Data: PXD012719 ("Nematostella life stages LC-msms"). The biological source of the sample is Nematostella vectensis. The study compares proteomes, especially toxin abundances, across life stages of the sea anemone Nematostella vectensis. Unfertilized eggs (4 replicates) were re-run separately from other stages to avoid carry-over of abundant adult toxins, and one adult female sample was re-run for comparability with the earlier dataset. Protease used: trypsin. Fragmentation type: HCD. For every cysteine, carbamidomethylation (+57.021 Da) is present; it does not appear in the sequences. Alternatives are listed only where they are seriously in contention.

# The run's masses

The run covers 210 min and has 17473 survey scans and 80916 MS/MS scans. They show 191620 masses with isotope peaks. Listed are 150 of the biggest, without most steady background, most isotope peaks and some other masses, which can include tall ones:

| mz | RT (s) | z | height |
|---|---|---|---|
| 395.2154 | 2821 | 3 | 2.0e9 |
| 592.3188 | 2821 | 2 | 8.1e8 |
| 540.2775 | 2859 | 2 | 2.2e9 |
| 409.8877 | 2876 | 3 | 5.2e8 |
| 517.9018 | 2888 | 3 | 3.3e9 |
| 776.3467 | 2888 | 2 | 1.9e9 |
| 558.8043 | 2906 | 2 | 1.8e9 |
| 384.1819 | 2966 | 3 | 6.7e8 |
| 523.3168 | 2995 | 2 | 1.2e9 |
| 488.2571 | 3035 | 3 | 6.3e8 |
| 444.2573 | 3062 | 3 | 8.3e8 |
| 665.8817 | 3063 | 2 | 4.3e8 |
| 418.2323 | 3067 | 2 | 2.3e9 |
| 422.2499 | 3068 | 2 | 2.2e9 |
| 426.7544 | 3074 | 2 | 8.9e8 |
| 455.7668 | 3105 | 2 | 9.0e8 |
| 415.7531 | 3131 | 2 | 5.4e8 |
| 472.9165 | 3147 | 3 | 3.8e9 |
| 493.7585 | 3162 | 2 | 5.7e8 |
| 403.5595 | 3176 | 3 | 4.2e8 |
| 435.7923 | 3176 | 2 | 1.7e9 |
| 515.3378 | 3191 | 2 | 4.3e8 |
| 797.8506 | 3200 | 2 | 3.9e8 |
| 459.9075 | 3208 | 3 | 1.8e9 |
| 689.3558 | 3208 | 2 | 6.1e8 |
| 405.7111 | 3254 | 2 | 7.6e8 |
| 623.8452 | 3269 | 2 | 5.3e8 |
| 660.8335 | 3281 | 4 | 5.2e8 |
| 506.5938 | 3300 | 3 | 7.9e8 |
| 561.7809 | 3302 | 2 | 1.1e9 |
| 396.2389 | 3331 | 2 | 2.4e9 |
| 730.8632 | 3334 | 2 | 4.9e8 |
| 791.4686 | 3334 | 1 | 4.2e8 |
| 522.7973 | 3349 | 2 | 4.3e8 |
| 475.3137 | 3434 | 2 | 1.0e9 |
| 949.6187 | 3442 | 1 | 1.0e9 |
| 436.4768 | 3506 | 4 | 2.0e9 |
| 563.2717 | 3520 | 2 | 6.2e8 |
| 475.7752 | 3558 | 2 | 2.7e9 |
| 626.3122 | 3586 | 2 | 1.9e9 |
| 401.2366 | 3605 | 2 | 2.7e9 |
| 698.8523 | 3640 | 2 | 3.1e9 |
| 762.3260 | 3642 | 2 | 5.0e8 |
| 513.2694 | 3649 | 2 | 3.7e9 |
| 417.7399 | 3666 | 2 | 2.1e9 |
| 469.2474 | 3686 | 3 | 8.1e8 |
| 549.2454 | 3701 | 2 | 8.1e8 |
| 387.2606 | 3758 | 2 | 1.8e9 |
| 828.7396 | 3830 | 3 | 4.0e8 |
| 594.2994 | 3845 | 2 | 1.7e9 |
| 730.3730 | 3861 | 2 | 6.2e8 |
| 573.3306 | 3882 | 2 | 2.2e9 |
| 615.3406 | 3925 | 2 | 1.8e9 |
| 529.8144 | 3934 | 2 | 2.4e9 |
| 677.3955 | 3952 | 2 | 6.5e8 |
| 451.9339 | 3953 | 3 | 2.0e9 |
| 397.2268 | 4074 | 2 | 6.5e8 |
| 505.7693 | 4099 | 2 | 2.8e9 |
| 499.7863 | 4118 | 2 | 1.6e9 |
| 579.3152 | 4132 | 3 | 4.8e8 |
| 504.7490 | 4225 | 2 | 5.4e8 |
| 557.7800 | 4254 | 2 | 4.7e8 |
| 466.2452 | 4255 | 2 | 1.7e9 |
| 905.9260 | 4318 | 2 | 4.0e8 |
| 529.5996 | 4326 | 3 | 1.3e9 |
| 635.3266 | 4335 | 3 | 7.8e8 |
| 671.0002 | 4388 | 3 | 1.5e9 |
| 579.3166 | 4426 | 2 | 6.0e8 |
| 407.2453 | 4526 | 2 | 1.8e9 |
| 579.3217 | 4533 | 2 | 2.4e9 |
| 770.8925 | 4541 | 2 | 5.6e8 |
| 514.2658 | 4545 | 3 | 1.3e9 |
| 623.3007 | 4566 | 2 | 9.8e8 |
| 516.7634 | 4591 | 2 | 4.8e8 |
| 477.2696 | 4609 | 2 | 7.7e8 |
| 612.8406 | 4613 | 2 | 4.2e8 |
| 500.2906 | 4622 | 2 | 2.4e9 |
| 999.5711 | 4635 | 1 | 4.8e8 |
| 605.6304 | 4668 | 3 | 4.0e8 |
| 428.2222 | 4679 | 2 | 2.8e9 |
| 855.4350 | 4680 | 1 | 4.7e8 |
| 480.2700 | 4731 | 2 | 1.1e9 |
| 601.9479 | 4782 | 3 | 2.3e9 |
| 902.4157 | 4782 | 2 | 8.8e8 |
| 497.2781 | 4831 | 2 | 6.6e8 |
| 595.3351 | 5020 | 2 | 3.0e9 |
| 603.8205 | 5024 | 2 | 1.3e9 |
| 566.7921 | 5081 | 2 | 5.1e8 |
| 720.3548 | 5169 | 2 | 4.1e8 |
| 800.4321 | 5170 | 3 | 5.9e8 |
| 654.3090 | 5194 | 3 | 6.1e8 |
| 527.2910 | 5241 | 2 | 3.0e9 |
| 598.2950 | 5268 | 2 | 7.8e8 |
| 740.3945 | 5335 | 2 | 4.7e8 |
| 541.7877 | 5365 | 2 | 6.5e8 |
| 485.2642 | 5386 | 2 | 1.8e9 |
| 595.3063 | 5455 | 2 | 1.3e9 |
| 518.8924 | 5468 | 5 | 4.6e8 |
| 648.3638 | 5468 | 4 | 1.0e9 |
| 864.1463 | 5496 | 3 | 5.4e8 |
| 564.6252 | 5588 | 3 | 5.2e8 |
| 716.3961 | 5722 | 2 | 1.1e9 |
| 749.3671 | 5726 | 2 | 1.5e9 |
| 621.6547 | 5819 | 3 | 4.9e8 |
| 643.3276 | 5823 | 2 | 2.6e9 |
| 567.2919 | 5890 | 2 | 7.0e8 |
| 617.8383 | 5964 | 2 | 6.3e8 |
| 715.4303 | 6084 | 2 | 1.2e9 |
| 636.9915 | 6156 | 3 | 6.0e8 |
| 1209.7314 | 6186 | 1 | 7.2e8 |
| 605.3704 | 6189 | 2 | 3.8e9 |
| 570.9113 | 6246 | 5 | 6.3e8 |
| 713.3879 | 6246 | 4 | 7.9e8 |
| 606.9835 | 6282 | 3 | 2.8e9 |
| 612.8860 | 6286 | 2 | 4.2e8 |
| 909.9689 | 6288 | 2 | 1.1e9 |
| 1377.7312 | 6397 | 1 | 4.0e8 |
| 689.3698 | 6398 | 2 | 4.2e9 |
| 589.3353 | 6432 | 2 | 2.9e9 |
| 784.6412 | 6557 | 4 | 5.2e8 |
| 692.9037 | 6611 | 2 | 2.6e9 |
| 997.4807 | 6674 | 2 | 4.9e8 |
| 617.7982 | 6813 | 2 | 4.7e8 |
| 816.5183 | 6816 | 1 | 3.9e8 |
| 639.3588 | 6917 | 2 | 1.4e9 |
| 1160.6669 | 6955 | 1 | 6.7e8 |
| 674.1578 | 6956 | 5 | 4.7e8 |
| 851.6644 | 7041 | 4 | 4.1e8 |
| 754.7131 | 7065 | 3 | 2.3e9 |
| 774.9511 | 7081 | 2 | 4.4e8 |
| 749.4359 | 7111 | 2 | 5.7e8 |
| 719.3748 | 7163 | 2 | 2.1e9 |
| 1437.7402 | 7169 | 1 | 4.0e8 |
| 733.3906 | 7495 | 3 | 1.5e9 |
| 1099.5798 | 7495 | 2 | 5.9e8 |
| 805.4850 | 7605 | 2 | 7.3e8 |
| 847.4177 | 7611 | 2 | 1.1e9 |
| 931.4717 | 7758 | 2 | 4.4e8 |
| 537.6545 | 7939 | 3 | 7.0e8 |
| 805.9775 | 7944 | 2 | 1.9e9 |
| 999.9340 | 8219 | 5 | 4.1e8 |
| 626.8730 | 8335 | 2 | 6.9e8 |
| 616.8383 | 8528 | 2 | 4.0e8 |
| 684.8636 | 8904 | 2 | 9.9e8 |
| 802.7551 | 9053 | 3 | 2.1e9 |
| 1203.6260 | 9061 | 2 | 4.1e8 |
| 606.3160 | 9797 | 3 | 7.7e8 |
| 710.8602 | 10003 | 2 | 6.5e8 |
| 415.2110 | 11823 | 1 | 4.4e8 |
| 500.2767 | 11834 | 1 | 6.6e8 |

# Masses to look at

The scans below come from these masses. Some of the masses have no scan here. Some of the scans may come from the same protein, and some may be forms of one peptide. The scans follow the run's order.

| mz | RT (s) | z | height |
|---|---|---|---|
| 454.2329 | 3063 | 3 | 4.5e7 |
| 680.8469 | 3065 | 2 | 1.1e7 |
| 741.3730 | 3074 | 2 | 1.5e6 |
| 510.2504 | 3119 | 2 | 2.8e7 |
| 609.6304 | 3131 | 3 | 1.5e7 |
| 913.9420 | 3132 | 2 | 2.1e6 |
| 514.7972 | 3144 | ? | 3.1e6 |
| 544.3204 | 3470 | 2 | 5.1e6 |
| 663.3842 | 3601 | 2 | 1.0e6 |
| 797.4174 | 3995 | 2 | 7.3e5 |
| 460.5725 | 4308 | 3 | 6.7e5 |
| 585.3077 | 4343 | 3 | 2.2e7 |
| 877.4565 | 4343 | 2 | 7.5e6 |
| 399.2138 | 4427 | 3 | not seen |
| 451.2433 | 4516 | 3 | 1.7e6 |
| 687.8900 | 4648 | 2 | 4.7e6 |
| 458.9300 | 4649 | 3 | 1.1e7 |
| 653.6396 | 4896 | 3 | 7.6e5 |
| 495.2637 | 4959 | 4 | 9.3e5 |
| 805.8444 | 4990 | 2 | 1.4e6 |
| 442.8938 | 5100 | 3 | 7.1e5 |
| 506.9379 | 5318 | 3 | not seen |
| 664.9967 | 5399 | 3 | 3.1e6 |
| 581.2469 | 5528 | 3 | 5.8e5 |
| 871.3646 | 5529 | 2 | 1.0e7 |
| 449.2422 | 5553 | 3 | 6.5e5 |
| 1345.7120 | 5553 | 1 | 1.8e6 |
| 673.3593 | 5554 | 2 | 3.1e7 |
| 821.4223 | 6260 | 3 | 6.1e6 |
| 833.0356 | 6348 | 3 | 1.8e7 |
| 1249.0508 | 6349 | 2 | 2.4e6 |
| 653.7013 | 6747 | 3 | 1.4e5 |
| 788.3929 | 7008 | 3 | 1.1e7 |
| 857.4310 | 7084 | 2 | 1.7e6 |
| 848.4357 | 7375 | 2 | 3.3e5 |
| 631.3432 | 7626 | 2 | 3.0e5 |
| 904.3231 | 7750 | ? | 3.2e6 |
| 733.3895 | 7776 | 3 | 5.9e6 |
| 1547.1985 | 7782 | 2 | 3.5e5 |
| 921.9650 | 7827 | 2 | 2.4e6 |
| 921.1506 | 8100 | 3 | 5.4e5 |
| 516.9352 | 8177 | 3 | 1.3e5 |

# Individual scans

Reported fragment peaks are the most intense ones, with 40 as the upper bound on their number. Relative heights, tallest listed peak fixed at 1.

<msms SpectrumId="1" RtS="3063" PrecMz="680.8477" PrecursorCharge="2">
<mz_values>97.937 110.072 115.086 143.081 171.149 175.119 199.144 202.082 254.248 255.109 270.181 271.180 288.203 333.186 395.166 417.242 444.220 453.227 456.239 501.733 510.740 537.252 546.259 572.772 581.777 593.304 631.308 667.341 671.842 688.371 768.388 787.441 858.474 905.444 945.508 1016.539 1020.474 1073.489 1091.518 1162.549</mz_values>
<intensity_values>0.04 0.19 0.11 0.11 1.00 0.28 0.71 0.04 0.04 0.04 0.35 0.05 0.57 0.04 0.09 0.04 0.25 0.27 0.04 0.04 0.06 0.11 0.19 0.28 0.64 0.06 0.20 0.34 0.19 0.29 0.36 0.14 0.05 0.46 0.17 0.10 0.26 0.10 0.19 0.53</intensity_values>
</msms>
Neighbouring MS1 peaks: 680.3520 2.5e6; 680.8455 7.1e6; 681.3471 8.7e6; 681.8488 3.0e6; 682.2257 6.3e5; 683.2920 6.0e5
Peaks accounted for: 110.072 is imm. H, 115.086 is int AA-CO, 143.081 is int AA, 171.149 is a2, 175.119 is y1, 199.144 is b2, 270.181 is b3, 271.180 is y2-NH3, 288.203 is y2, 395.166 is int AADH, 417.242 is y3, 444.220 is y7-H2O(2+), 453.227 is y7(2+), 501.733 is y8-H2O(2+), 510.740 is y8(2+), 537.252 is b10(2+), 546.259 is y9(2+), 572.772 is y10-H2O(2+), 581.777 is y10(2+), 593.304 is b6, 631.308 is y11(2+), 667.341 is y5, 671.842 is prec-H2O(2+), 768.388 is y6, 905.444 is y7, 1020.474 is y8, 1073.489 is b10, 1091.518 is y9, 1162.549 is y10
Candidate: VVAADHTSYELR
Assignment confidence: almost certain, 99%
Close rivals: none found

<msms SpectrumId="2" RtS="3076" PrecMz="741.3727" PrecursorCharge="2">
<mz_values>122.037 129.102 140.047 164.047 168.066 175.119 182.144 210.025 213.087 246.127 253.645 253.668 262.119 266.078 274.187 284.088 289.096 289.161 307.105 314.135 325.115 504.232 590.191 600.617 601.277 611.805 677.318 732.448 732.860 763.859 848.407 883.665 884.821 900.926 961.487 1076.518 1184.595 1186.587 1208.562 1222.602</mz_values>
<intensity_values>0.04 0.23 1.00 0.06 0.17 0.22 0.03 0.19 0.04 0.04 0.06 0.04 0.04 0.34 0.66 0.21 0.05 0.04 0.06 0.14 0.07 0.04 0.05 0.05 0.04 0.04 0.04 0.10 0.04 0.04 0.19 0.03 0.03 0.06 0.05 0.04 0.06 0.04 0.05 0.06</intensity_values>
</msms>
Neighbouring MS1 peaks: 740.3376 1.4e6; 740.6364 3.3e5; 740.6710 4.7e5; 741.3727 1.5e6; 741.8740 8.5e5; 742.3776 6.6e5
Peaks accounted for: 175.119 is y1, 274.187 is y2, 504.232 is y4, 611.805 is y10(2+), 677.318 is y11(2+), 732.860 is prec-NH3(2+), 848.407 is y7, 961.487 is y8, 1076.518 is b9-NH3, 1208.562 is b10, 1222.602 is y10
Candidate: KMFNLSKEDDVR
Assignment confidence: almost certain, 99%
Close rivals: none found

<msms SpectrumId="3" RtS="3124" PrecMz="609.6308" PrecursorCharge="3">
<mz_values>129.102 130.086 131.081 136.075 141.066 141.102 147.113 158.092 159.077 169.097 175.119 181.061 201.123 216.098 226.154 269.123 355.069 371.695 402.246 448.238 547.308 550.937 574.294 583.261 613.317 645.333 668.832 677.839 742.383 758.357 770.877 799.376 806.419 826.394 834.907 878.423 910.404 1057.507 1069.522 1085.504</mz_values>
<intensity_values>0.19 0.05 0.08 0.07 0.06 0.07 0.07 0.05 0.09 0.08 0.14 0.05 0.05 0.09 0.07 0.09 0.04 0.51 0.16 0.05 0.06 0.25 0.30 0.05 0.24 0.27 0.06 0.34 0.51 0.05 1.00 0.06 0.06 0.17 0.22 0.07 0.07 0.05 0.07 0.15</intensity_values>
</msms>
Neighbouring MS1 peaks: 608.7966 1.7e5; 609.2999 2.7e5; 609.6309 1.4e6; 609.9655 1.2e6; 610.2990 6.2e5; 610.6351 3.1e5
Peaks accounted for: 131.081 is a2, 141.066 is b2-H2O, 141.102 is int PA-CO, 158.092 is y1-NH3, 159.077 is b2, 169.097 is int PA, 175.119 is y1, 216.098 is int SQ, 269.123 is b3-H2O, 371.695 is y7(2+), 402.246 is y3, 574.294 is y5, 583.261 is b10-NH3(2+), 613.317 is y11(2+), 645.333 is y6, 668.832 is y12-H2O(2+), 677.839 is y12(2+), 742.383 is y7, 758.357 is b6, 770.877 is y13(2+), 826.394 is y14-NH3(2+), 834.907 is y14(2+), 878.423 is y15(2+), 1057.507 is a9, 1069.522 is y10, 1085.504 is b9
Candidate: ASQWERPTEPAGDQVR
Assignment confidence: almost certain, 99%
Close rivals: none found

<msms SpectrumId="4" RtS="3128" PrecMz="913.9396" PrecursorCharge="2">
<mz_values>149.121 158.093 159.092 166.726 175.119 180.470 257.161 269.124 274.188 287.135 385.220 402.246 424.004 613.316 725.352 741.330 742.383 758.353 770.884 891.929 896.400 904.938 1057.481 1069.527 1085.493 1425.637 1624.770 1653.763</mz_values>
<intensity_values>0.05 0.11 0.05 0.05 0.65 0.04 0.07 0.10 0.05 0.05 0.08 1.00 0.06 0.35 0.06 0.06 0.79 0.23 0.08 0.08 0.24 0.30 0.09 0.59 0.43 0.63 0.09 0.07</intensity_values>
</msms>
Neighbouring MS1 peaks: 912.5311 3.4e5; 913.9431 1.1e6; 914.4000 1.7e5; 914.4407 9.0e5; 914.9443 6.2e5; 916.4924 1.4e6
Same neutral mass as scan 3, at another charge and at about the same time. Recurring here: that scan's b6, b9, y1, y3, y7, y10, y11(2+) and y13(2+).
Peaks accounted for: 158.093 is y1-NH3, 159.092 is imm. W, 175.119 is y1, 257.161 is y2-NH3, 269.124 is b3-H2O, 274.188 is y2, 287.135 is b3, 385.220 is y3-NH3, 402.246 is y3, 613.316 is y11(2+), 725.352 is y7-NH3, 741.330 is b6-NH3, 742.383 is y7, 758.353 is b6, 770.884 is y13(2+), 904.938 is prec-H2O(2+), 1069.527 is y10, 1085.493 is b9, 1425.637 is b13
Candidate: ASQWERPTEPAGDQVR
Assignment confidence: highly likely, 90%
Close rivals: none found

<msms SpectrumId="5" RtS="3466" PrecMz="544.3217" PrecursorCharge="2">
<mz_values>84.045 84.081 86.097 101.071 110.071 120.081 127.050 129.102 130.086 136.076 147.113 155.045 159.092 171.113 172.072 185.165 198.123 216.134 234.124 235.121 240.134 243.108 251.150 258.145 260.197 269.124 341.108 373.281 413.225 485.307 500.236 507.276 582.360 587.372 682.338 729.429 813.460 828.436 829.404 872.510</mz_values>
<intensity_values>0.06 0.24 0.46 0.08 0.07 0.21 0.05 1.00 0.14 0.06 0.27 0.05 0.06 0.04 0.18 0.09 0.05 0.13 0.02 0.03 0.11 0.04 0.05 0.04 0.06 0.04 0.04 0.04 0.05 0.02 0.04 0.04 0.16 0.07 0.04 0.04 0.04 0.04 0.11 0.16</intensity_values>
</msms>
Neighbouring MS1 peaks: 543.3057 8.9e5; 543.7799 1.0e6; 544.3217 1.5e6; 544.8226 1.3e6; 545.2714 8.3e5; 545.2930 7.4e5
Peaks accounted for: 84.045 is imm. E-H2O, 84.081 is imm. K-NH3, 86.097 is imm. L/I, 129.102 is y1-H2O, 130.086 is y1-NH3, 147.113 is y1, 198.123 is b2-H2O, 216.134 is b2, 260.197 is y2, 373.281 is y3, 872.510 is y8
Candidate: SKDEALAILK
Assignment confidence: highly likely, 90%
Close rivals: none found
Likely also present: GNADFPPAAVK, 2+, precursor 543.78. Ions: 172.072 is b2, 243.108 is b3, 485.307 is y5, 582.360 is y6, 729.429 is y7

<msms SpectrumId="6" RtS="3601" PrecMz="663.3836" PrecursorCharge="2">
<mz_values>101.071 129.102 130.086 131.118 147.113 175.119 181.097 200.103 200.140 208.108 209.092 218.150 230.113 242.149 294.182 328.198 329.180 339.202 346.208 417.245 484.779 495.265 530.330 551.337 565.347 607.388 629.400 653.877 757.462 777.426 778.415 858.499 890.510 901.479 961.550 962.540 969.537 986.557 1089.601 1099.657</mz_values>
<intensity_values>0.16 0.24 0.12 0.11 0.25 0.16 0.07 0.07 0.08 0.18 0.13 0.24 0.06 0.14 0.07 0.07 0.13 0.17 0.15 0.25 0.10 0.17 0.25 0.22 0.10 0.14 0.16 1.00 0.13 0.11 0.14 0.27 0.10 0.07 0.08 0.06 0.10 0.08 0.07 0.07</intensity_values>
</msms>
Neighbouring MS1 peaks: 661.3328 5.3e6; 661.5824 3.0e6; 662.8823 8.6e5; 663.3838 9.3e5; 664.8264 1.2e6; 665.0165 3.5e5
Peaks accounted for: 101.071 is a1, 129.102 is y1-H2O, 130.086 is y1-NH3, 147.113 is y1, 200.103 is int AQ, 200.140 is y2-H2O, 208.108 is b2-H2O, 209.092 is b2-NH3, 218.150 is y2, 230.113 is int QT, 242.149 is int IQ, 328.198 is y3-H2O, 329.180 is y3-NH3, 339.202 is b3, 346.208 is y3, 417.245 is y4, 484.779 is y9-H2O(2+), 530.330 is y5, 629.400 is y6, 653.877 is prec-H2O(2+), 757.462 is y7, 777.426 is b7-H2O, 778.415 is b7-NH3, 858.499 is y8, 890.510 is b8-H2O, 961.550 is b9-H2O, 962.540 is b9-NH3, 969.537 is y9-NH3, 986.557 is y9, 1089.601 is b10-H2O, 1099.657 is y10
Candidate: QPIQTQVLAQAK isolated at M+1
Assignment confidence: almost certain, 99%
Close rivals: none found

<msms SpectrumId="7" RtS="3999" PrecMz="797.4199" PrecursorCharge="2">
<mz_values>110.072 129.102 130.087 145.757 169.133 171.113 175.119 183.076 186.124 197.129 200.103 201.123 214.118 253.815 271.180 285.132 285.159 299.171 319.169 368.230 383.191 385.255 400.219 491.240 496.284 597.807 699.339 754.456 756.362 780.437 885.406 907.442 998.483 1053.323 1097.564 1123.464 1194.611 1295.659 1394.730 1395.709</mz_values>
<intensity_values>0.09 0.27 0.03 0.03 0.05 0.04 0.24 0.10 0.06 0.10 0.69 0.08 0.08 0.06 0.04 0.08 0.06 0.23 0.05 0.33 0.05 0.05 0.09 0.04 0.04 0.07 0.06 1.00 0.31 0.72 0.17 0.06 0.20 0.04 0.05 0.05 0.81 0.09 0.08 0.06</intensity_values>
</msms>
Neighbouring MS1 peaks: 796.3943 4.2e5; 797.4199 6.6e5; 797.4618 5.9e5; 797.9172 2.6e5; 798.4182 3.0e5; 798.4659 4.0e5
Peaks accounted for: 169.133 is int PV-CO, 175.119 is y1, 183.076 is b2-NH3, 197.129 is int PV, 200.103 is b2, 201.123 is int VT, 271.180 is a3, 299.171 is b3, 319.169 is y3, 383.191 is b4-NH3, 400.219 is b4, 491.240 is y10-NH3(2+), 597.807 is y12(2+), 699.339 is y7, 756.362 is y8, 885.406 is y9, 998.483 is y10, 1097.564 is y11, 1194.611 is y12, 1295.659 is y13, 1394.730 is y14
Candidate: AQVTPVLEGPGPEGSR
Assignment confidence: highly likely, 90%
Close rivals: none found

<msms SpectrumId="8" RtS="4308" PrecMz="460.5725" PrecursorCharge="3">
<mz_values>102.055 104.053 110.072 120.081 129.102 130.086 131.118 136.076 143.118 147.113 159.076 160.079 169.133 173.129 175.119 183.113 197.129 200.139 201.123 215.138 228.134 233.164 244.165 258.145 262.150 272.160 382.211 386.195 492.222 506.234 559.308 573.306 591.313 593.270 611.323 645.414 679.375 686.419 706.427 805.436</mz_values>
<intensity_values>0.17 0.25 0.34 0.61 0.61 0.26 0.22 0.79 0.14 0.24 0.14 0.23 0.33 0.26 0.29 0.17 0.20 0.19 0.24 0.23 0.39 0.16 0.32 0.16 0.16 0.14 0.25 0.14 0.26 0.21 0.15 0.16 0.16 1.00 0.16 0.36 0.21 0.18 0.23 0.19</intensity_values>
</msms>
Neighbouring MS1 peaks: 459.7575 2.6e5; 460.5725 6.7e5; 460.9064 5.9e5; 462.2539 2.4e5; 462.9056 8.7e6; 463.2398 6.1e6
Peaks accounted for: 129.102 is y1-H2O, 130.086 is y1-NH3, 136.076 is imm. Y, 147.113 is y1, 200.139 is a2, 228.134 is b2, 258.145 is y2-NH3, 386.195 is y7-H2O(2+), 492.222 is y4, 573.306 is b5-H2O, 591.313 is b5, 593.270 is y5
Candidate: LNISYPVTGCQK
Assignment confidence: highly likely, 90%
Close rivals: none found

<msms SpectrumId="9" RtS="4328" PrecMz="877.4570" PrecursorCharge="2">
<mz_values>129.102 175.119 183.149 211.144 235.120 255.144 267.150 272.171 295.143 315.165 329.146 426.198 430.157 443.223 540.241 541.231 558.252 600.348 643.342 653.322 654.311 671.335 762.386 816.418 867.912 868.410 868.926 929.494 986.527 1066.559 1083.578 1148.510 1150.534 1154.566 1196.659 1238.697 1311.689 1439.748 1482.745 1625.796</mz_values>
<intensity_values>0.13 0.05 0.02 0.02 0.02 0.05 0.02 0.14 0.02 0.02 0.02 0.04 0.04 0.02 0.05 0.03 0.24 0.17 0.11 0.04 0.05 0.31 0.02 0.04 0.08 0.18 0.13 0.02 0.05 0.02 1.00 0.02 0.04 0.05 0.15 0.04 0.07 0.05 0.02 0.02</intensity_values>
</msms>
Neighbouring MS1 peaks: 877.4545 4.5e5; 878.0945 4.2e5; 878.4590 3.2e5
Peaks accounted for: 175.119 is y1, 183.149 is int IP-CO, 211.144 is int IP, 255.144 is y2-NH3, 272.171 is y2, 315.165 is b3, 426.198 is b4-NH3, 430.157 is int GEQD, 443.223 is b4, 540.241 is b5-H2O, 541.231 is b5-NH3, 558.252 is b5, 600.348 is y5, 643.342 is a6, 653.322 is b6-H2O, 654.311 is b6-NH3, 671.335 is b6, 816.418 is y7, 929.494 is y8, 986.527 is y9, 1066.559 is y10-NH3, 1083.578 is y10, 1154.566 is b11, 1196.659 is y11, 1311.689 is y12, 1439.748 is y13, 1482.745 is b14, 1625.796 is y15
Candidate: KGEQDIPGLTDNTIPR
Assignment confidence: almost certain, 99%
Close rivals: none found

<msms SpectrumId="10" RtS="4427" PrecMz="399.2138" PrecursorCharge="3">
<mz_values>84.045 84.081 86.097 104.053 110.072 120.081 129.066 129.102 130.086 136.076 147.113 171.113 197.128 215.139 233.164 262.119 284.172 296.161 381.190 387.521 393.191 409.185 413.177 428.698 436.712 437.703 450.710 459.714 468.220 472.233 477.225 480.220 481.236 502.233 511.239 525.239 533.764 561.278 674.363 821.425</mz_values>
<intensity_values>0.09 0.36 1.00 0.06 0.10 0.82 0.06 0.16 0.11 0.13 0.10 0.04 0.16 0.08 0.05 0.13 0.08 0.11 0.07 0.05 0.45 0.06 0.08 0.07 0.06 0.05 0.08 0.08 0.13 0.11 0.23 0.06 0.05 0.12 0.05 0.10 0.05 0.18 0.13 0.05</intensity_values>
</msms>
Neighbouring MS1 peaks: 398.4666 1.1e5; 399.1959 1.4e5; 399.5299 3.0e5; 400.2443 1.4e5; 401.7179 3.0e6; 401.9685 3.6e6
Peaks accounted for: 84.081 is imm. K-NH3, 86.097 is imm. L/I, 110.072 is imm. H, 120.081 is imm. F, 129.102 is y1-H2O, 130.086 is y1-NH3, 136.076 is imm. Y, 147.113 is y1, 171.113 is b2, 262.119 is int GGF, 284.172 is y2, 381.190 is y3-NH3, 409.185 is int GGFF, 561.278 is y4, 674.363 is y5, 821.425 is y6
Candidate: IGGFFIYNHK
Assignment confidence: almost certain, 99%
Close rivals: none found

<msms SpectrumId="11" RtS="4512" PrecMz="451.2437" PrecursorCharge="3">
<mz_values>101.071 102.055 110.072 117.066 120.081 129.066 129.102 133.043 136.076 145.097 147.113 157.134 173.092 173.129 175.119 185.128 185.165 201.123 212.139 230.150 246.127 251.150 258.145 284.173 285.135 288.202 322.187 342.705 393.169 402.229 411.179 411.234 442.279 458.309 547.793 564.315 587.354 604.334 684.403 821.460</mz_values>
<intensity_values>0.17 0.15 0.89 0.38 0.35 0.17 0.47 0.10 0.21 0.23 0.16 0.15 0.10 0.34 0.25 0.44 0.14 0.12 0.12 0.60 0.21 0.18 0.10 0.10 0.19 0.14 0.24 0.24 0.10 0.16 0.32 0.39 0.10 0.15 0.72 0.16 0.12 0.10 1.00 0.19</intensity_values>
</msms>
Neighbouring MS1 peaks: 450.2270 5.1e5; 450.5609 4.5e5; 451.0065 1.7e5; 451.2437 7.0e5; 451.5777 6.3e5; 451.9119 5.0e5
Peaks accounted for: 110.072 is imm. H, 133.043 is imm. C(cam), 145.097 is a2, 173.092 is b2, 175.119 is y1, 442.279 is y4
Candidate: TAVDHLCIGIPR
Assignment confidence: more likely than not, 65%
Close rivals: none found

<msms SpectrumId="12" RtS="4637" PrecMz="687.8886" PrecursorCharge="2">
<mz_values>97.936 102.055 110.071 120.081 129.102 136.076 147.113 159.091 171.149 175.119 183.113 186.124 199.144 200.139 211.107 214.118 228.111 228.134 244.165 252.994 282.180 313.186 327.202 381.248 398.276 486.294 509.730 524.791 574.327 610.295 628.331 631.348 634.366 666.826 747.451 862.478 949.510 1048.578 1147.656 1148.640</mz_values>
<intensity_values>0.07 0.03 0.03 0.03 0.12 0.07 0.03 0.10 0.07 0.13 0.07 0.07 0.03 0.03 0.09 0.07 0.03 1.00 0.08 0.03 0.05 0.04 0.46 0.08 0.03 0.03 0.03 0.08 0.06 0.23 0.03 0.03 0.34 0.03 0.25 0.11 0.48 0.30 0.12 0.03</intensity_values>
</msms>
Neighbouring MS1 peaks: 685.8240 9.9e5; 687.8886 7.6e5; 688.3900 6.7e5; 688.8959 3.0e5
Peaks accounted for: 120.081 is imm. F, 171.149 is int VV-CO, 175.119 is y1, 186.124 is int NV-CO, 199.144 is int VV, 200.139 is a2, 211.107 is b2-NH3, 214.118 is int NV, 228.134 is b2, 313.186 is int NVV, 327.202 is b3, 524.791 is y9(2+), 574.327 is y10(2+), 628.331 is b6, 631.348 is y11(2+), 634.366 is y5, 747.451 is y6, 862.478 is y7, 949.510 is y8, 1048.578 is y9, 1147.656 is y10
Candidate: LNVVSDIPFSKR
Assignment confidence: almost certain, 99%
Close rivals: none found

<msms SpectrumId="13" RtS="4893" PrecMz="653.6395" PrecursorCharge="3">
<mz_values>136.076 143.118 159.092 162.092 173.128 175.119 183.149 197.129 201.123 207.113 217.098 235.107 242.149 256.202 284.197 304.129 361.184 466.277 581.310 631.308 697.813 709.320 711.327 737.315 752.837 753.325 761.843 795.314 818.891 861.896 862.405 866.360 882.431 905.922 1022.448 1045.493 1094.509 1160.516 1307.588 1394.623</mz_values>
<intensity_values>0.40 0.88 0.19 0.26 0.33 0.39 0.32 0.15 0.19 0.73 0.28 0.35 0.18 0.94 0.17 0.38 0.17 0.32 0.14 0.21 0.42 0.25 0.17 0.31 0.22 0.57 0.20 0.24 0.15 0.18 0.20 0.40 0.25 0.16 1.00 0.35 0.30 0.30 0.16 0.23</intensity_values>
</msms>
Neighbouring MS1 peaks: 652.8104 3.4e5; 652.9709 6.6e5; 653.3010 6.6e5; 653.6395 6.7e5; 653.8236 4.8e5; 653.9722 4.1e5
Peaks accounted for: 136.076 is imm. Y, 175.119 is y1, 711.327 is y5
Candidate: AQASSYLQENGVQNYMR
Assignment confidence: about even, 60%
Close rivals: none found

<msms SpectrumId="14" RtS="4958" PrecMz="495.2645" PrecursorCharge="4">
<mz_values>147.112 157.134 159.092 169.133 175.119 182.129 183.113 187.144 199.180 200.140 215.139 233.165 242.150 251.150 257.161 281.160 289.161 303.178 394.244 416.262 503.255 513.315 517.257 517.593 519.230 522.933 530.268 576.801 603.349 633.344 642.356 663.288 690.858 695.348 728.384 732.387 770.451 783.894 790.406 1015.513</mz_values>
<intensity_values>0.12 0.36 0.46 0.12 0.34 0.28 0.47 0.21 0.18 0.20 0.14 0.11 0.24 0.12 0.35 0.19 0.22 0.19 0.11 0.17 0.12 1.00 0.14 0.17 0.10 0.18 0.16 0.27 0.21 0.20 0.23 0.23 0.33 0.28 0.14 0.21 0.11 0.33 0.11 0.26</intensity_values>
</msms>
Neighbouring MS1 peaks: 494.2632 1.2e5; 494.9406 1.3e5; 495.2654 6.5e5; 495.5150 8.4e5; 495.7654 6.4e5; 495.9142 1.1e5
Peaks accounted for: 159.092 is imm. W, 175.119 is y1, 200.140 is a2, 242.150 is int LQ, 251.150 is int IH, 257.161 is y4(2+), 281.160 is b3-H2O, 303.178 is y2, 394.244 is b4-H2O, 416.262 is y3, 513.315 is y4, 522.933 is y12(3+), 530.268 is b9-H2O(2+), 576.801 is y9(2+), 633.344 is y10(2+), 642.356 is y5, 690.858 is y11(2+), 695.348 is b6-H2O, 770.451 is y6, 783.894 is y12(2+)
Candidate: QVAIWDIHNMKEPLQR
Assignment confidence: almost certain, 99%
Close rivals: none found

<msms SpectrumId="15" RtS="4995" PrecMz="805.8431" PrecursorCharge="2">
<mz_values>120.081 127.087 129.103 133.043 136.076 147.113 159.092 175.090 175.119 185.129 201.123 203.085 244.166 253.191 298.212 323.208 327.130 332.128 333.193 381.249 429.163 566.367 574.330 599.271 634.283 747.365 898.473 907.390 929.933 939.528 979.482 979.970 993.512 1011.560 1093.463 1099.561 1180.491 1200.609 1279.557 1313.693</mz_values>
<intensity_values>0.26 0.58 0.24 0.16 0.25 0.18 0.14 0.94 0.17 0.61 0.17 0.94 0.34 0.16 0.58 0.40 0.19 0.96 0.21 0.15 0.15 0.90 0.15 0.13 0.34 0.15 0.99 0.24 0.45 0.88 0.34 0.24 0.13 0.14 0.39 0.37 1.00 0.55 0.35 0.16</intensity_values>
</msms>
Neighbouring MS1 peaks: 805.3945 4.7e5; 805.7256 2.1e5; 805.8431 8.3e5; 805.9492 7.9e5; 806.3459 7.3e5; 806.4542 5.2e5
Peaks accounted for: 129.103 is y1-H2O, 133.043 is imm. C(cam), 147.113 is y1, 159.092 is imm. W, 175.090 is a2, 203.085 is b2, 332.128 is b3, 333.193 is y2, 634.283 is y5, 747.365 is y6, 907.390 is y7, 1093.463 is y9, 1180.491 is y10, 1279.557 is y11
Candidate: AMEVSGECLGDEWK
Assignment confidence: almost certain, 99%
Close rivals: none found

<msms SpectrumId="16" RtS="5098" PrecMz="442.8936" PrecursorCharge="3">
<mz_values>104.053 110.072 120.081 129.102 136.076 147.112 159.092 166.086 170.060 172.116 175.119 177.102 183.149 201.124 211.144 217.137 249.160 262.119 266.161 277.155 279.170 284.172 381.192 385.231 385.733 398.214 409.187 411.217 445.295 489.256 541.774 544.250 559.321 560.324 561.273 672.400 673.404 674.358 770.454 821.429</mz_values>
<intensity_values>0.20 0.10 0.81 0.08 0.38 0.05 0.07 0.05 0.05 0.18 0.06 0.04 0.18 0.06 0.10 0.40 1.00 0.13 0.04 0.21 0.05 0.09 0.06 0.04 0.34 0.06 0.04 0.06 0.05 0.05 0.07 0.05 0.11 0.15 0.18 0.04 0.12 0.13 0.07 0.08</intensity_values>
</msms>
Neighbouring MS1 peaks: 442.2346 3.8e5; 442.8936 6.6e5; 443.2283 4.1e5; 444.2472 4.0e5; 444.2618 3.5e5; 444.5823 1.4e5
Compared with scan 10, this peptide measures about 131.04 Da heavier. Recurring here: scan 10's y1, y2, y4, y5 and y6.
Peaks accounted for: 104.053 is imm. M, 110.072 is imm. H, 120.081 is imm. F, 129.102 is y1-H2O, 136.076 is imm. Y, 147.112 is y1, 217.137 is a2, 249.160 is int IY-CO, 262.119 is int GGF, 266.161 is y2-H2O, 277.155 is int IY, 284.172 is y2, 398.214 is y3, 409.187 is int GGFF, 411.217 is y6(2+), 541.774 is y9(2+), 544.250 is y4-NH3, 561.273 is y4, 674.358 is y5, 821.429 is y6
Candidate: MIGGFFIYNHK
Assignment confidence: almost certain, 99%
Close rivals: none found

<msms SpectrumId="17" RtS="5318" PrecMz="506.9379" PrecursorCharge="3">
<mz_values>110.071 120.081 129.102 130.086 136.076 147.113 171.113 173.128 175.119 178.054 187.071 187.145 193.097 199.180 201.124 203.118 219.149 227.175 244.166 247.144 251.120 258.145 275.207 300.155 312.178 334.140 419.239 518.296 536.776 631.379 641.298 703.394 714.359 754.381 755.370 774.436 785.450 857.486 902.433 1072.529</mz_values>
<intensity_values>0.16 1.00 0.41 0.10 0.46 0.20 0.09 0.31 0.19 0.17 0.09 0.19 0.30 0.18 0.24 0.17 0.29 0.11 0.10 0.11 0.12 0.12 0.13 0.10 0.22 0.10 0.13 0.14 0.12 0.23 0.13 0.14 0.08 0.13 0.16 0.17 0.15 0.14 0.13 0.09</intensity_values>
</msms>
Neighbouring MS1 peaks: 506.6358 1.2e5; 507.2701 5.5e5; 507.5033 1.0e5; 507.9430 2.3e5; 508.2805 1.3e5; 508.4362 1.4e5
Peaks accounted for: 110.071 is imm. H, 120.081 is imm. F, 129.102 is y1-H2O, 130.086 is y1-NH3, 147.113 is y1, 219.149 is a2, 247.144 is b2, 258.145 is int SLG, 536.776 is y10(2+), 755.370 is y7, 902.433 is y8, 1072.529 is y10
Candidate: VFSLGLFSHEGPTK
Assignment confidence: highly likely, 90%
Close rivals: none found

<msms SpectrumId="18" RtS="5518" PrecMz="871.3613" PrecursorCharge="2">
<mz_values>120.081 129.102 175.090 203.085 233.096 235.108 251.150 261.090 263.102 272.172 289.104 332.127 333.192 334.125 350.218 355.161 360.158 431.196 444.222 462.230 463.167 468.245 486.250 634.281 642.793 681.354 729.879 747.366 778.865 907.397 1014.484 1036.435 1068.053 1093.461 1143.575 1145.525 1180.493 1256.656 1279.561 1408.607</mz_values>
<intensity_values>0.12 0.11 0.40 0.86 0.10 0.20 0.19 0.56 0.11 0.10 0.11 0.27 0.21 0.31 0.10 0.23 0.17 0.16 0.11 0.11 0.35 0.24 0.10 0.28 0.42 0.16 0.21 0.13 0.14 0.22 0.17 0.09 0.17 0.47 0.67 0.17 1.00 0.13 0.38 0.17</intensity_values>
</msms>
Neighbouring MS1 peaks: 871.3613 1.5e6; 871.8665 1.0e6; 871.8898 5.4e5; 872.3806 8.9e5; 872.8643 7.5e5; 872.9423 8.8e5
Relative to scan 15, the neutral mass is about 131.04 Da heavier. The peaks in common include that scan's y2, y5, y6, y7, y9, y10 and y11. Shifted by that mass: scan 15's b2 to 334.125 (b3 here), b3 to 463.167 (b4 here).
Peaks accounted for: 129.102 is y1-H2O, 175.090 is a2, 203.085 is b2, 233.096 is int ME-CO, 261.090 is int ME, 332.127 is int AME, 333.192 is y2, 334.125 is b3, 360.158 is int MEV, 431.196 is int AMEV, 444.222 is y3-H2O, 462.230 is y3, 463.167 is b4, 634.281 is y5, 747.366 is y6, 907.397 is y7, 1036.435 is y8, 1093.461 is y9, 1180.493 is y10, 1279.561 is y11, 1408.607 is y12
Candidate: MAMEVSGECLGDEWK
Assignment confidence: almost certain, 99%
Close rivals: none found

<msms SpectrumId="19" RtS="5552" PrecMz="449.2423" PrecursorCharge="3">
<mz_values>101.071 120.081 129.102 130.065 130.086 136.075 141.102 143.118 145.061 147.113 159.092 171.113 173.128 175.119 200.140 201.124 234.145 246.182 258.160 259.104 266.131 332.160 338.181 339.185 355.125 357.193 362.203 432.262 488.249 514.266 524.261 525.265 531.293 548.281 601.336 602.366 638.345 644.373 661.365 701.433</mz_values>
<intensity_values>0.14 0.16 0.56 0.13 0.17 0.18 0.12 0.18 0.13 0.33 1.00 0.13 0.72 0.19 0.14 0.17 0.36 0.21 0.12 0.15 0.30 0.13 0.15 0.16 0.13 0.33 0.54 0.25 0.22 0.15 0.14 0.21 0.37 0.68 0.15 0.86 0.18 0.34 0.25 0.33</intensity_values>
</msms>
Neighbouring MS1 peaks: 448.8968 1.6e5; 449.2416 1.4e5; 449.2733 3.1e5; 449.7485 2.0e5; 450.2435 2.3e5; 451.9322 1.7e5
Peaks accounted for: 101.071 is imm. Q, 129.102 is y1-H2O, 130.086 is y1-NH3, 143.118 is int GL-CO, 147.113 is y1, 159.092 is imm. W, 171.113 is int GL, 173.128 is a2, 201.124 is b2, 234.145 is y2, 266.131 is y5-NH3(2+), 357.193 is int LWG, 362.203 is y4, 548.281 is y5, 661.365 is y6
Candidate: SIQADGLLWGASK
Assignment confidence: almost certain, 99%
Close rivals: none found

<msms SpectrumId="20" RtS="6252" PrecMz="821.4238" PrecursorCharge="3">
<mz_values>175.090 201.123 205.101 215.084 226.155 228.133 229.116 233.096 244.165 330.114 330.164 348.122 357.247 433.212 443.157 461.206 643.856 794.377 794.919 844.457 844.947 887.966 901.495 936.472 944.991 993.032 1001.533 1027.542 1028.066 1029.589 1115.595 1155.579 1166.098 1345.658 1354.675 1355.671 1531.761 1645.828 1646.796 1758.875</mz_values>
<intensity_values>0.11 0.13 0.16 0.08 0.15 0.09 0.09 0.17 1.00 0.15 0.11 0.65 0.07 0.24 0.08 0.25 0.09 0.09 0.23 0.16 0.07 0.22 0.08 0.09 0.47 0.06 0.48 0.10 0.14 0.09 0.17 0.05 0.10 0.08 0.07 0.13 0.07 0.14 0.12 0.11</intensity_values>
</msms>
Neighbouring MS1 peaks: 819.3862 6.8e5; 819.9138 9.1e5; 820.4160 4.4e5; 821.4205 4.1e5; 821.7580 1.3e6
Peaks accounted for: 201.123 is int DI-CO, 205.101 is a2, 215.084 is b2-H2O, 226.155 is y2-H2O, 228.133 is int LN, 229.116 is int DI, 233.096 is b2, 244.165 is y2, 330.114 is b3-H2O, 330.164 is int TDI, 348.122 is b3, 357.247 is y3, 433.212 is a4, 461.206 is b4, 643.856 is y11(2+), 794.919 is y14(2+), 844.457 is y15(2+), 887.966 is y16(2+), 936.472 is y17-NH3(2+), 944.991 is y17(2+), 993.032 is y18-NH3(2+), 1001.533 is y18(2+), 1115.595 is y20(2+), 1166.098 is y21(2+)
Candidate: MTDILNSVSSQRPADVEVYIPK
Assignment confidence: more likely than not, 75%
Close rivals: none found

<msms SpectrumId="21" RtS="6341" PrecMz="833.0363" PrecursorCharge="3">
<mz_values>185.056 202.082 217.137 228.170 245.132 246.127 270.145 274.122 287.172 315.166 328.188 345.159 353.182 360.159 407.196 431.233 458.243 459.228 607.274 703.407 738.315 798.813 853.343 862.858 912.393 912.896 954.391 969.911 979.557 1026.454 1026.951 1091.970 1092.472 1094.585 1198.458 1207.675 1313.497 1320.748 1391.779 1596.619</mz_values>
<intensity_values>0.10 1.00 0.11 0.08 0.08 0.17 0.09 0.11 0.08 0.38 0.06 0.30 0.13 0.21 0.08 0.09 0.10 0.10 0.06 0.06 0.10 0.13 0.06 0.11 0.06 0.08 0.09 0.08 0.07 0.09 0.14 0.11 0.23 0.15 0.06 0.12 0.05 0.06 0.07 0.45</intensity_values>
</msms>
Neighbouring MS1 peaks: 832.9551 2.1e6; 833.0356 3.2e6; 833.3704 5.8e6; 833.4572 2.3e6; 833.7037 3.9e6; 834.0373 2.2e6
Peaks accounted for: 185.056 is b2-NH3, 202.082 is b2, 217.137 is int IM-CO, 228.170 is int VK, 245.132 is int IM, 287.172 is a3, 315.166 is b3, 328.188 is int LDV, 360.159 is int MLD, 407.196 is y3, 459.228 is int MLDV, 607.274 is y5, 738.315 is y6, 798.813 is y13(2+), 853.343 is y7, 862.858 is y14(2+), 912.393 is y15(2+), 912.896 is y15(2+) 13C, 954.391 is y8, 969.911 is y16(2+), 1026.454 is y17(2+), 1026.951 is y17(2+) 13C, 1091.970 is y18(2+), 1092.472 is y18(2+) 13C, 1198.458 is y10, 1313.497 is y11, 1596.619 is y13
Candidate: SNIMLDVKPWDDETDMAEMEK
Assignment confidence: almost certain, 99%
Close rivals: none found

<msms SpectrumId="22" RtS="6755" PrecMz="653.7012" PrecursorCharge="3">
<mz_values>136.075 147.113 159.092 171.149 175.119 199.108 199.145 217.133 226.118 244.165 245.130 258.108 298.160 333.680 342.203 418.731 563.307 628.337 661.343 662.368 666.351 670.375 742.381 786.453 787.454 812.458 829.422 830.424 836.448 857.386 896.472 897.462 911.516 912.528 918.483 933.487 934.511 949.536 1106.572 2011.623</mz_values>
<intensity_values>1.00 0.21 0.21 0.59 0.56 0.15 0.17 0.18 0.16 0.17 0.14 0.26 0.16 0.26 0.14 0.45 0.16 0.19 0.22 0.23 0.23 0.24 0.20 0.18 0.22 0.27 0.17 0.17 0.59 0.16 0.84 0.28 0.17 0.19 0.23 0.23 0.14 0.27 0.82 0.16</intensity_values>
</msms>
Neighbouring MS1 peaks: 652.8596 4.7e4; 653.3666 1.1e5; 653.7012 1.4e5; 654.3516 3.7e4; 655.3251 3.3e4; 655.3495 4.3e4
Peaks accounted for: 136.075 is imm. Y, 147.113 is y1, 159.092 is imm. W, 298.160 is b5(2+), 333.680 is b6(2+), 418.731 is b8(2+), 666.351 is b6, 836.448 is b8, 896.472 is y7, 949.536 is b9
Candidate: RGHIMAIGLIPFYGWVK isolated at M+1
Assignment confidence: highly likely, 85%
Close rivals: none found

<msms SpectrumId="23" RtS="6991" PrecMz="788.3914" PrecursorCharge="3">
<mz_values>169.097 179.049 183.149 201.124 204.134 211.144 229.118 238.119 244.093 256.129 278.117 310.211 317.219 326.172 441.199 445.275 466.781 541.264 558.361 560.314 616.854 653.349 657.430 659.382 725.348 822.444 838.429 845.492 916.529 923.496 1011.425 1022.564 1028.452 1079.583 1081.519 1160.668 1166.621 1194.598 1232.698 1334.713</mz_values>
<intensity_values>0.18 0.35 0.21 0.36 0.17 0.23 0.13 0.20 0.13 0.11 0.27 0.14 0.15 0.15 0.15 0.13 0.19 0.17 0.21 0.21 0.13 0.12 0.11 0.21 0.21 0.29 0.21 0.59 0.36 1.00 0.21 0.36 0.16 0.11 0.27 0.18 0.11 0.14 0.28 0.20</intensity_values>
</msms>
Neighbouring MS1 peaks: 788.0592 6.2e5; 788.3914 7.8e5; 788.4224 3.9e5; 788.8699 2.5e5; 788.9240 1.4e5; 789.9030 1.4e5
Peaks accounted for: none
Candidate: no confident match

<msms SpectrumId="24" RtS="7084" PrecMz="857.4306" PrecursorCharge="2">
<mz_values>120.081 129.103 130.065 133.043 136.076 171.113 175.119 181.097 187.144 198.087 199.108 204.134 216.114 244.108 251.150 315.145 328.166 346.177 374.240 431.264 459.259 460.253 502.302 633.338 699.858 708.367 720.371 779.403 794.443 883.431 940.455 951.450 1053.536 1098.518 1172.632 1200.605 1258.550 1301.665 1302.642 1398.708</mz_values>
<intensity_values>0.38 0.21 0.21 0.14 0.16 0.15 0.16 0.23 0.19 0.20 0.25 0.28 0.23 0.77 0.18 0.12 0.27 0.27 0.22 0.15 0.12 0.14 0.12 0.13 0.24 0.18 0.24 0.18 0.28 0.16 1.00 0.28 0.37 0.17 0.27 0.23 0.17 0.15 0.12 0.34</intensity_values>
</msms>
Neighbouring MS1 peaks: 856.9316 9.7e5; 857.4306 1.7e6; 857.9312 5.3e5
Peaks accounted for: 120.081 is imm. F, 129.103 is y1-H2O, 136.076 is imm. Y, 171.113 is int IG, 181.097 is int PT-H2O, 199.108 is int PT, 204.134 is y2, 216.114 is a2, 244.108 is b2, 315.145 is b3, 328.166 is int PTF-H2O, 346.177 is int PTF, 374.240 is y4, 459.259 is int PTFI, 502.302 is y5, 633.338 is y6, 699.858 is y13(2+), 720.371 is y7, 883.431 is y8, 940.455 is y9, 1053.536 is y10, 1200.605 is y11, 1301.665 is y12, 1398.708 is y13
Candidate: GWAPTFIGYSMQGLGK isolated at M+1
Assignment confidence: almost certain, 99%
Close rivals: none found

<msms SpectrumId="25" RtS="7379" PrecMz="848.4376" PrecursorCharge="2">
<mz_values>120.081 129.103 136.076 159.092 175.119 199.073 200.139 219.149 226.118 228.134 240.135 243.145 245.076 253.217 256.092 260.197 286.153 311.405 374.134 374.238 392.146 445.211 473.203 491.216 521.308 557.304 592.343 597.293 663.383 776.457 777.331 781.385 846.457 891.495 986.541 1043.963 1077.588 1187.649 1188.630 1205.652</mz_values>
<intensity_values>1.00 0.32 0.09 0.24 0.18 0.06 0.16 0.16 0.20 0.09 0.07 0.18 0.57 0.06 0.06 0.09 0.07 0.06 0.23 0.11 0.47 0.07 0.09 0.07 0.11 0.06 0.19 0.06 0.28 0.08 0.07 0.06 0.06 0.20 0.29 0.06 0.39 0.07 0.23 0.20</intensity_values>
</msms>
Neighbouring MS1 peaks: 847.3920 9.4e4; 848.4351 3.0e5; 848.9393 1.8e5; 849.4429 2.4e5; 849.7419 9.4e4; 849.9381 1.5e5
Peaks accounted for: 120.081 is imm. F, 200.139 is int VQ-CO, 228.134 is int VQ, 243.145 is int NK, 245.076 is b2, 260.197 is y2, 374.134 is b3-H2O, 374.238 is y3, 392.146 is b3, 473.203 is b4-H2O, 491.216 is b4, 521.308 is y4, 592.343 is y5, 663.383 is y6, 776.457 is y7, 891.495 is y8, 1077.588 is y10, 1187.649 is y11-H2O, 1188.630 is y11-NH3, 1205.652 is y11
Candidate: EDFVQSVDIAAFNKI
Assignment confidence: almost certain, 99%
Close rivals: none found

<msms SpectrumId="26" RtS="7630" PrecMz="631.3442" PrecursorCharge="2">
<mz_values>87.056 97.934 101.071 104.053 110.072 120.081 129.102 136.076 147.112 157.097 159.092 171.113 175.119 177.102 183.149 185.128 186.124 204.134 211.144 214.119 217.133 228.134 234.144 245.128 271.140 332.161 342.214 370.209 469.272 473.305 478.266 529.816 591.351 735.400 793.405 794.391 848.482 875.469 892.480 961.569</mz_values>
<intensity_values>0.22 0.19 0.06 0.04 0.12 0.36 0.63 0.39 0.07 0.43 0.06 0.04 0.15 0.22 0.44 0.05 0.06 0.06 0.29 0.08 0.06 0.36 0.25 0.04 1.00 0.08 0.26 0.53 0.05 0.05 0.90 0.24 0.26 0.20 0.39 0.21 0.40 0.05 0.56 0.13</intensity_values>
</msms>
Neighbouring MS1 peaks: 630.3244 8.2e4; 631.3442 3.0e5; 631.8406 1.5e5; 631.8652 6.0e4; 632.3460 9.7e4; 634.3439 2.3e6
Peaks accounted for: 87.056 is imm. N, 120.081 is imm. F, 129.102 is a1, 147.112 is y1, 157.097 is b1, 183.149 is int IP-CO, 186.124 is int NV-CO, 211.144 is int IP, 214.119 is int NV, 217.133 is int PF-CO, 234.144 is y2, 245.128 is int PF, 271.140 is b2, 332.161 is int PFS, 342.214 is a3, 370.209 is b3, 478.266 is y4, 591.351 is y5, 793.405 is y7, 892.480 is y8
Candidate: [+43.0058]-LNVVSDIPFSK
Assignment confidence: highly likely, 90%
Close rivals: none found

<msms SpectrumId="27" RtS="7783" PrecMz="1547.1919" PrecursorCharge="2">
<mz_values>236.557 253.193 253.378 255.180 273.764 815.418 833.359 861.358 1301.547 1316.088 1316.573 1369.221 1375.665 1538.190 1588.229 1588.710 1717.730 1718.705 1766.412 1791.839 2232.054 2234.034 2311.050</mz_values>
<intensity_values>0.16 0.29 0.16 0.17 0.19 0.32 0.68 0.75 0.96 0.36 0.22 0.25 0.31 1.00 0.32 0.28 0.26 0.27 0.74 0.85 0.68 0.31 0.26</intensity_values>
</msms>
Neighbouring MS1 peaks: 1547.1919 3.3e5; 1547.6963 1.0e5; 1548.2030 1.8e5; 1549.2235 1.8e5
Peaks accounted for: 815.418 is y6, 833.359 is a7, 861.358 is b7, 1301.547 is b11, 1375.665 is y11, 1538.190 is prec-NH3(2+), 1717.730 is b15, 1791.839 is y15, 2232.054 is y19
Candidate: FTVDCTHPVEDGIMDVANFEQFLHDR isolated at M+1
Assignment confidence: about even, 60%
Close rivals: none found

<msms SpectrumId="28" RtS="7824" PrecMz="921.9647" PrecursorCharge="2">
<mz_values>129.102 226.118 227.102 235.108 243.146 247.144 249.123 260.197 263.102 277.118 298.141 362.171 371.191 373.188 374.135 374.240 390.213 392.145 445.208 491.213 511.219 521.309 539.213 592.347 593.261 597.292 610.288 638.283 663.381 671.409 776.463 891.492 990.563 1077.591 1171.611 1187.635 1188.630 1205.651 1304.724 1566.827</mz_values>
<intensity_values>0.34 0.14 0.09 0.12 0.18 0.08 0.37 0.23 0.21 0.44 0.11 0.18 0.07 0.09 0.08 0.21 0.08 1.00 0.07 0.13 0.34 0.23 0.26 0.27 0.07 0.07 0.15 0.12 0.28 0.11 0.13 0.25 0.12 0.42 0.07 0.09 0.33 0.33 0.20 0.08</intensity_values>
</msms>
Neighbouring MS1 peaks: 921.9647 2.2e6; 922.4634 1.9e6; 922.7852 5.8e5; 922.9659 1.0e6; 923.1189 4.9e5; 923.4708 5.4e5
Against scan 25, the neutral mass is about 147.05 Da heavier. The peaks in common include scan 25's y3, y4, y5, y6, y7, y8, y10 and y11. Moved by the same mass: scan 25's b3 to 539.213 (b4 here), b4 to 638.283 (b5 here).
Peaks accounted for: 235.108 is int DF-CO, 243.146 is int NK, 247.144 is int FV, 249.123 is a2, 260.197 is y2, 263.102 is int DF, 277.118 is b2, 362.171 is int DFV, 371.191 is int DIAA, 374.135 is b3-H2O, 374.240 is y3, 390.213 is int FNK, 392.145 is b3, 491.213 is int EDFV, 511.219 is a4, 521.309 is y4, 539.213 is b4, 592.347 is y5, 610.288 is a5, 638.283 is b5, 663.381 is y6, 776.463 is y7, 891.492 is y8, 990.563 is y9, 1077.591 is y10, 1187.635 is y11-H2O, 1188.630 is y11-NH3, 1205.651 is y11, 1304.724 is y12, 1566.827 is y14
Candidate: FEDFVQSVDIAAFNKI
Assignment confidence: almost certain, 99%
Close rivals: none found

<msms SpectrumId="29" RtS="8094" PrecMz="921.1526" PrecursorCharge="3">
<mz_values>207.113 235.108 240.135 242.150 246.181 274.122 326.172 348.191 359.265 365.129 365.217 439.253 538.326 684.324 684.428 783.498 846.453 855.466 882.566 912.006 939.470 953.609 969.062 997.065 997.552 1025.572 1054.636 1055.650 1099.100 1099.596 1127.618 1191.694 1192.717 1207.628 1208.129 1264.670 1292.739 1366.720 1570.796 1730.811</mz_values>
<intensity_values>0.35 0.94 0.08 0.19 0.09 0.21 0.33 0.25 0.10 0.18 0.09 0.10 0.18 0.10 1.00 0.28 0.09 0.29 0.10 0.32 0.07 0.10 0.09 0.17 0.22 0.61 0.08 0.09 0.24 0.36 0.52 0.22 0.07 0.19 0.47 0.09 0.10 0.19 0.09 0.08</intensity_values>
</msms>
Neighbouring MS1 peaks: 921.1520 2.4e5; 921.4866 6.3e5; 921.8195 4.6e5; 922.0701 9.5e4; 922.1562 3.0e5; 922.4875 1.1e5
Peaks accounted for: 207.113 is a2, 235.108 is b2, 246.181 is y2, 274.122 is int LC, 326.172 is int PLD, 348.191 is b3, 359.265 is y3, 365.129 is int CGF, 439.253 is int PLDL, 538.326 is int PLDLV, 684.428 is y6, 783.498 is y7, 846.453 is y16-H2O(2+), 855.466 is y16(2+), 882.566 is y8, 912.006 is y17(2+), 953.609 is y9, 997.065 is y19(2+), 1025.572 is y20(2+), 1099.100 is y21(2+), 1099.596 is y21(2+) 13C, 1127.618 is y22(2+), 1191.694 is y11, 1207.628 is y23(2+), 1208.129 is y23(2+) 13C
Candidate: YALCGFGGILSCGLTHTAVVPLDLVK
Assignment confidence: almost certain, 99%
Close rivals: none found

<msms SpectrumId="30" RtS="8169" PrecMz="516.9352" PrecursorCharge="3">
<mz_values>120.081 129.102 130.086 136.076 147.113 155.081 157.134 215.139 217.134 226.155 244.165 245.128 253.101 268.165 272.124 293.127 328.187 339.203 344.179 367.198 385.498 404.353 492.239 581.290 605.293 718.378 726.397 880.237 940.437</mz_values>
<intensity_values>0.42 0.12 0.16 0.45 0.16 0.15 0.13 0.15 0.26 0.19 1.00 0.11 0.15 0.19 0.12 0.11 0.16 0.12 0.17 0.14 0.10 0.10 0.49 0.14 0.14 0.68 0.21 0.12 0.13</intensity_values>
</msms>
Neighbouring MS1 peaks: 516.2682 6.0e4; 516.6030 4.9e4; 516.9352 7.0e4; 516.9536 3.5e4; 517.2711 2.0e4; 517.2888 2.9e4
Peaks accounted for: none
Candidate: no confident match

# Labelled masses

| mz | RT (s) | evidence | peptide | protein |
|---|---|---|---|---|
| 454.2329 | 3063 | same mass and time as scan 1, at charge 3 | VVAADHTSYELR | Large ribosomal subunit protein eL22 (A7SNH4) |
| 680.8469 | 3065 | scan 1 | VVAADHTSYELR | Large ribosomal subunit protein eL22 (A7SNH4) |
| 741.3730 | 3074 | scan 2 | KMFNLSKEDDVR | 40S ribosomal protein S6 (A7SGC3) |
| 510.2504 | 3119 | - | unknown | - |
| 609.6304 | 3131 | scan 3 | ASQWERPTEPAGDQVR | Peptidyl-prolyl cis-trans isomerase (A7SG38) |
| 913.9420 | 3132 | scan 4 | ASQWERPTEPAGDQVR | Peptidyl-prolyl cis-trans isomerase (A7SG38) |
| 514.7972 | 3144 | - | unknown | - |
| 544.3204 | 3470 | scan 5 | SKDEALAILK | Peptidyl-prolyl cis-trans isomerase (A7SG38) |
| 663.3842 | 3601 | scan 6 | QPIQTQVLAQAK isolated at M+1 | Uncharacterized protein (A7S0Z4) |
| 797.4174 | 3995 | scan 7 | AQVTPVLEGPGPEGSR | Coronin (A7RFP3) |
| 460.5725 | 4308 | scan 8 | LNISYPVTGCQK | 40S ribosomal protein S6 (A7SGC3) |
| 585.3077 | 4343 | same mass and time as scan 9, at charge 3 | KGEQDIPGLTDNTIPR | 40S ribosomal protein S6 (A7SGC3) |
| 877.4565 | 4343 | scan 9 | KGEQDIPGLTDNTIPR | 40S ribosomal protein S6 (A7SGC3) |
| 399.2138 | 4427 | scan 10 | IGGFFIYNHK | MHD domain-containing protein (A7S370) |
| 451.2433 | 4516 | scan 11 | TAVDHLCIGIPR (uncertain) | ABC transporter domain-containing protein (A7RI12), if the peptide is right |
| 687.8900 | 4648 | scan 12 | LNVVSDIPFSKR | Large ribosomal subunit protein eL22 (A7SNH4) |
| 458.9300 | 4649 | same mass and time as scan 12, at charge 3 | LNVVSDIPFSKR | Large ribosomal subunit protein eL22 (A7SNH4) |
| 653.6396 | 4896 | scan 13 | AQASSYLQENGVQNYMR (uncertain) | Cullin-5 (A7SC24), if the peptide is right |
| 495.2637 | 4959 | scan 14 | QVAIWDIHNMKEPLQR | Coronin (A7RFP3) |
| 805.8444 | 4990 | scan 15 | AMEVSGECLGDEWK | 40S ribosomal protein S6 (A7SGC3) |
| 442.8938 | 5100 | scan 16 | MIGGFFIYNHK | MHD domain-containing protein (A7S370) |
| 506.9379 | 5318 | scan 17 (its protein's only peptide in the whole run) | VFSLGLFSHEGPTK | Saccharopine dehydrogenase NADP binding domain-containing protein (A7RMC7) (rests on one peptide) |
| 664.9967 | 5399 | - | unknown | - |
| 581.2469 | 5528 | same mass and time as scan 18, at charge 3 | MAMEVSGECLGDEWK | 40S ribosomal protein S6 (A7SGC3) |
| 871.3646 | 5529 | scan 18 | MAMEVSGECLGDEWK | 40S ribosomal protein S6 (A7SGC3) |
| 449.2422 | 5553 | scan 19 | SIQADGLLWGASK | Translation elongation factor EF1B beta/delta subunit guanine nucleotide exchange domain-containing protein (A8DVB0) |
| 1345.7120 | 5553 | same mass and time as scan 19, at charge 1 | SIQADGLLWGASK | Translation elongation factor EF1B beta/delta subunit guanine nucleotide exchange domain-containing protein (A8DVB0) |
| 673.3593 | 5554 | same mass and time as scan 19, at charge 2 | SIQADGLLWGASK | Translation elongation factor EF1B beta/delta subunit guanine nucleotide exchange domain-containing protein (A8DVB0) |
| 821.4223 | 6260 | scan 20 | MTDILNSVSSQRPADVEVYIPK (uncertain) | - |
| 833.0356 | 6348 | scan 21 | SNIMLDVKPWDDETDMAEMEK | Translation elongation factor EF1B beta/delta subunit guanine nucleotide exchange domain-containing protein (A8DVB0) |
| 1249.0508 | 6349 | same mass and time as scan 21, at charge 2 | SNIMLDVKPWDDETDMAEMEK | Translation elongation factor EF1B beta/delta subunit guanine nucleotide exchange domain-containing protein (A8DVB0) |
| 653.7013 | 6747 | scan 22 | RGHIMAIGLIPFYGWVK isolated at M+1 | Uncharacterized protein (A7S0Z4) |
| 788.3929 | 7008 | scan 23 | unknown | - |
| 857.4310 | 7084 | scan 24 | GWAPTFIGYSMQGLGK isolated at M+1 | Phosphate carrier protein, mitochondrial (A7SWV8) |
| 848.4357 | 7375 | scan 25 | EDFVQSVDIAAFNKI | Translation elongation factor EF1B beta/delta subunit guanine nucleotide exchange domain-containing protein (A8DVB0) |
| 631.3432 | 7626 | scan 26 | [+43.0058]-LNVVSDIPFSK | Large ribosomal subunit protein eL22 (A7SNH4) |
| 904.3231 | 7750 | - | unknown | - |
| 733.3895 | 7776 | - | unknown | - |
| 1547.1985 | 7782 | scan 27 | FTVDCTHPVEDGIMDVANFEQFLHDR isolated at M+1 (uncertain) | Large ribosomal subunit protein eL22 (A7SNH4), if the peptide is right |
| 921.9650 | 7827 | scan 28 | FEDFVQSVDIAAFNKI | Translation elongation factor EF1B beta/delta subunit guanine nucleotide exchange domain-containing protein (A8DVB0) |
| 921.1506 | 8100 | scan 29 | YALCGFGGILSCGLTHTAVVPLDLVK | Phosphate carrier protein, mitochondrial (A7SWV8) |
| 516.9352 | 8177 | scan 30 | unknown | - |

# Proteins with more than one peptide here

- Scans 1, 12 and 26: 3 peptides of Large ribosomal subunit protein eL22 (NEMVEDRAFT_v1g124889, A7SNH4). These scans cover residues 57-68 and 89-100 of its 117 residues. Scan 27 may belong here too.
- Scans 2, 8, 9, 15 and 18: 5 peptides of 40S ribosomal protein S6 (NEMVEDRAFT_v1g245093, A7SGC3). These scans cover residues 3-14, 32-46, 116-131 and 143-154 of its 245 residues.
- Scans 3, 4 and 5: 2 peptides of Peptidyl-prolyl cis-trans isomerase (NEMVEDRAFT_v1g170242, A7SG38). These scans cover residues 28-43 and 68-77 of its 150 residues.
- Scans 6 and 22: 2 peptides of Uncharacterized protein (NEMVEDRAFT_v1g242082, A7S0Z4). These scans cover residues 327-338 and 365-381 of its 466 residues.
- Scans 7 and 14: 2 peptides of Coronin (NEMVEDRAFT_v1g157985, A7RFP3). These scans cover residues 240-255 and 672-687 of its 932 residues.
- Scans 10 and 16: 2 peptides of MHD domain-containing protein (NEMVEDRAFT_v1g102934, A7S370). These scans cover residues 1-11 of its 429 residues.
- Scans 19, 21, 25 and 28: 4 peptides of Translation elongation factor EF1B beta/delta subunit guanine nucleotide exchange domain-containing protein (NEMVEDRAFT_v1g155941, A8DVB0). These scans cover residues 5-25, 29-41 and 75-90 of its 90 residues.
- Scans 24 and 29: 2 peptides of Phosphate carrier protein, mitochondrial (NEMVEDRAFT_v1g194342, A7SWV8). These scans cover residues 55-80 and 112-127 of its 355 residues.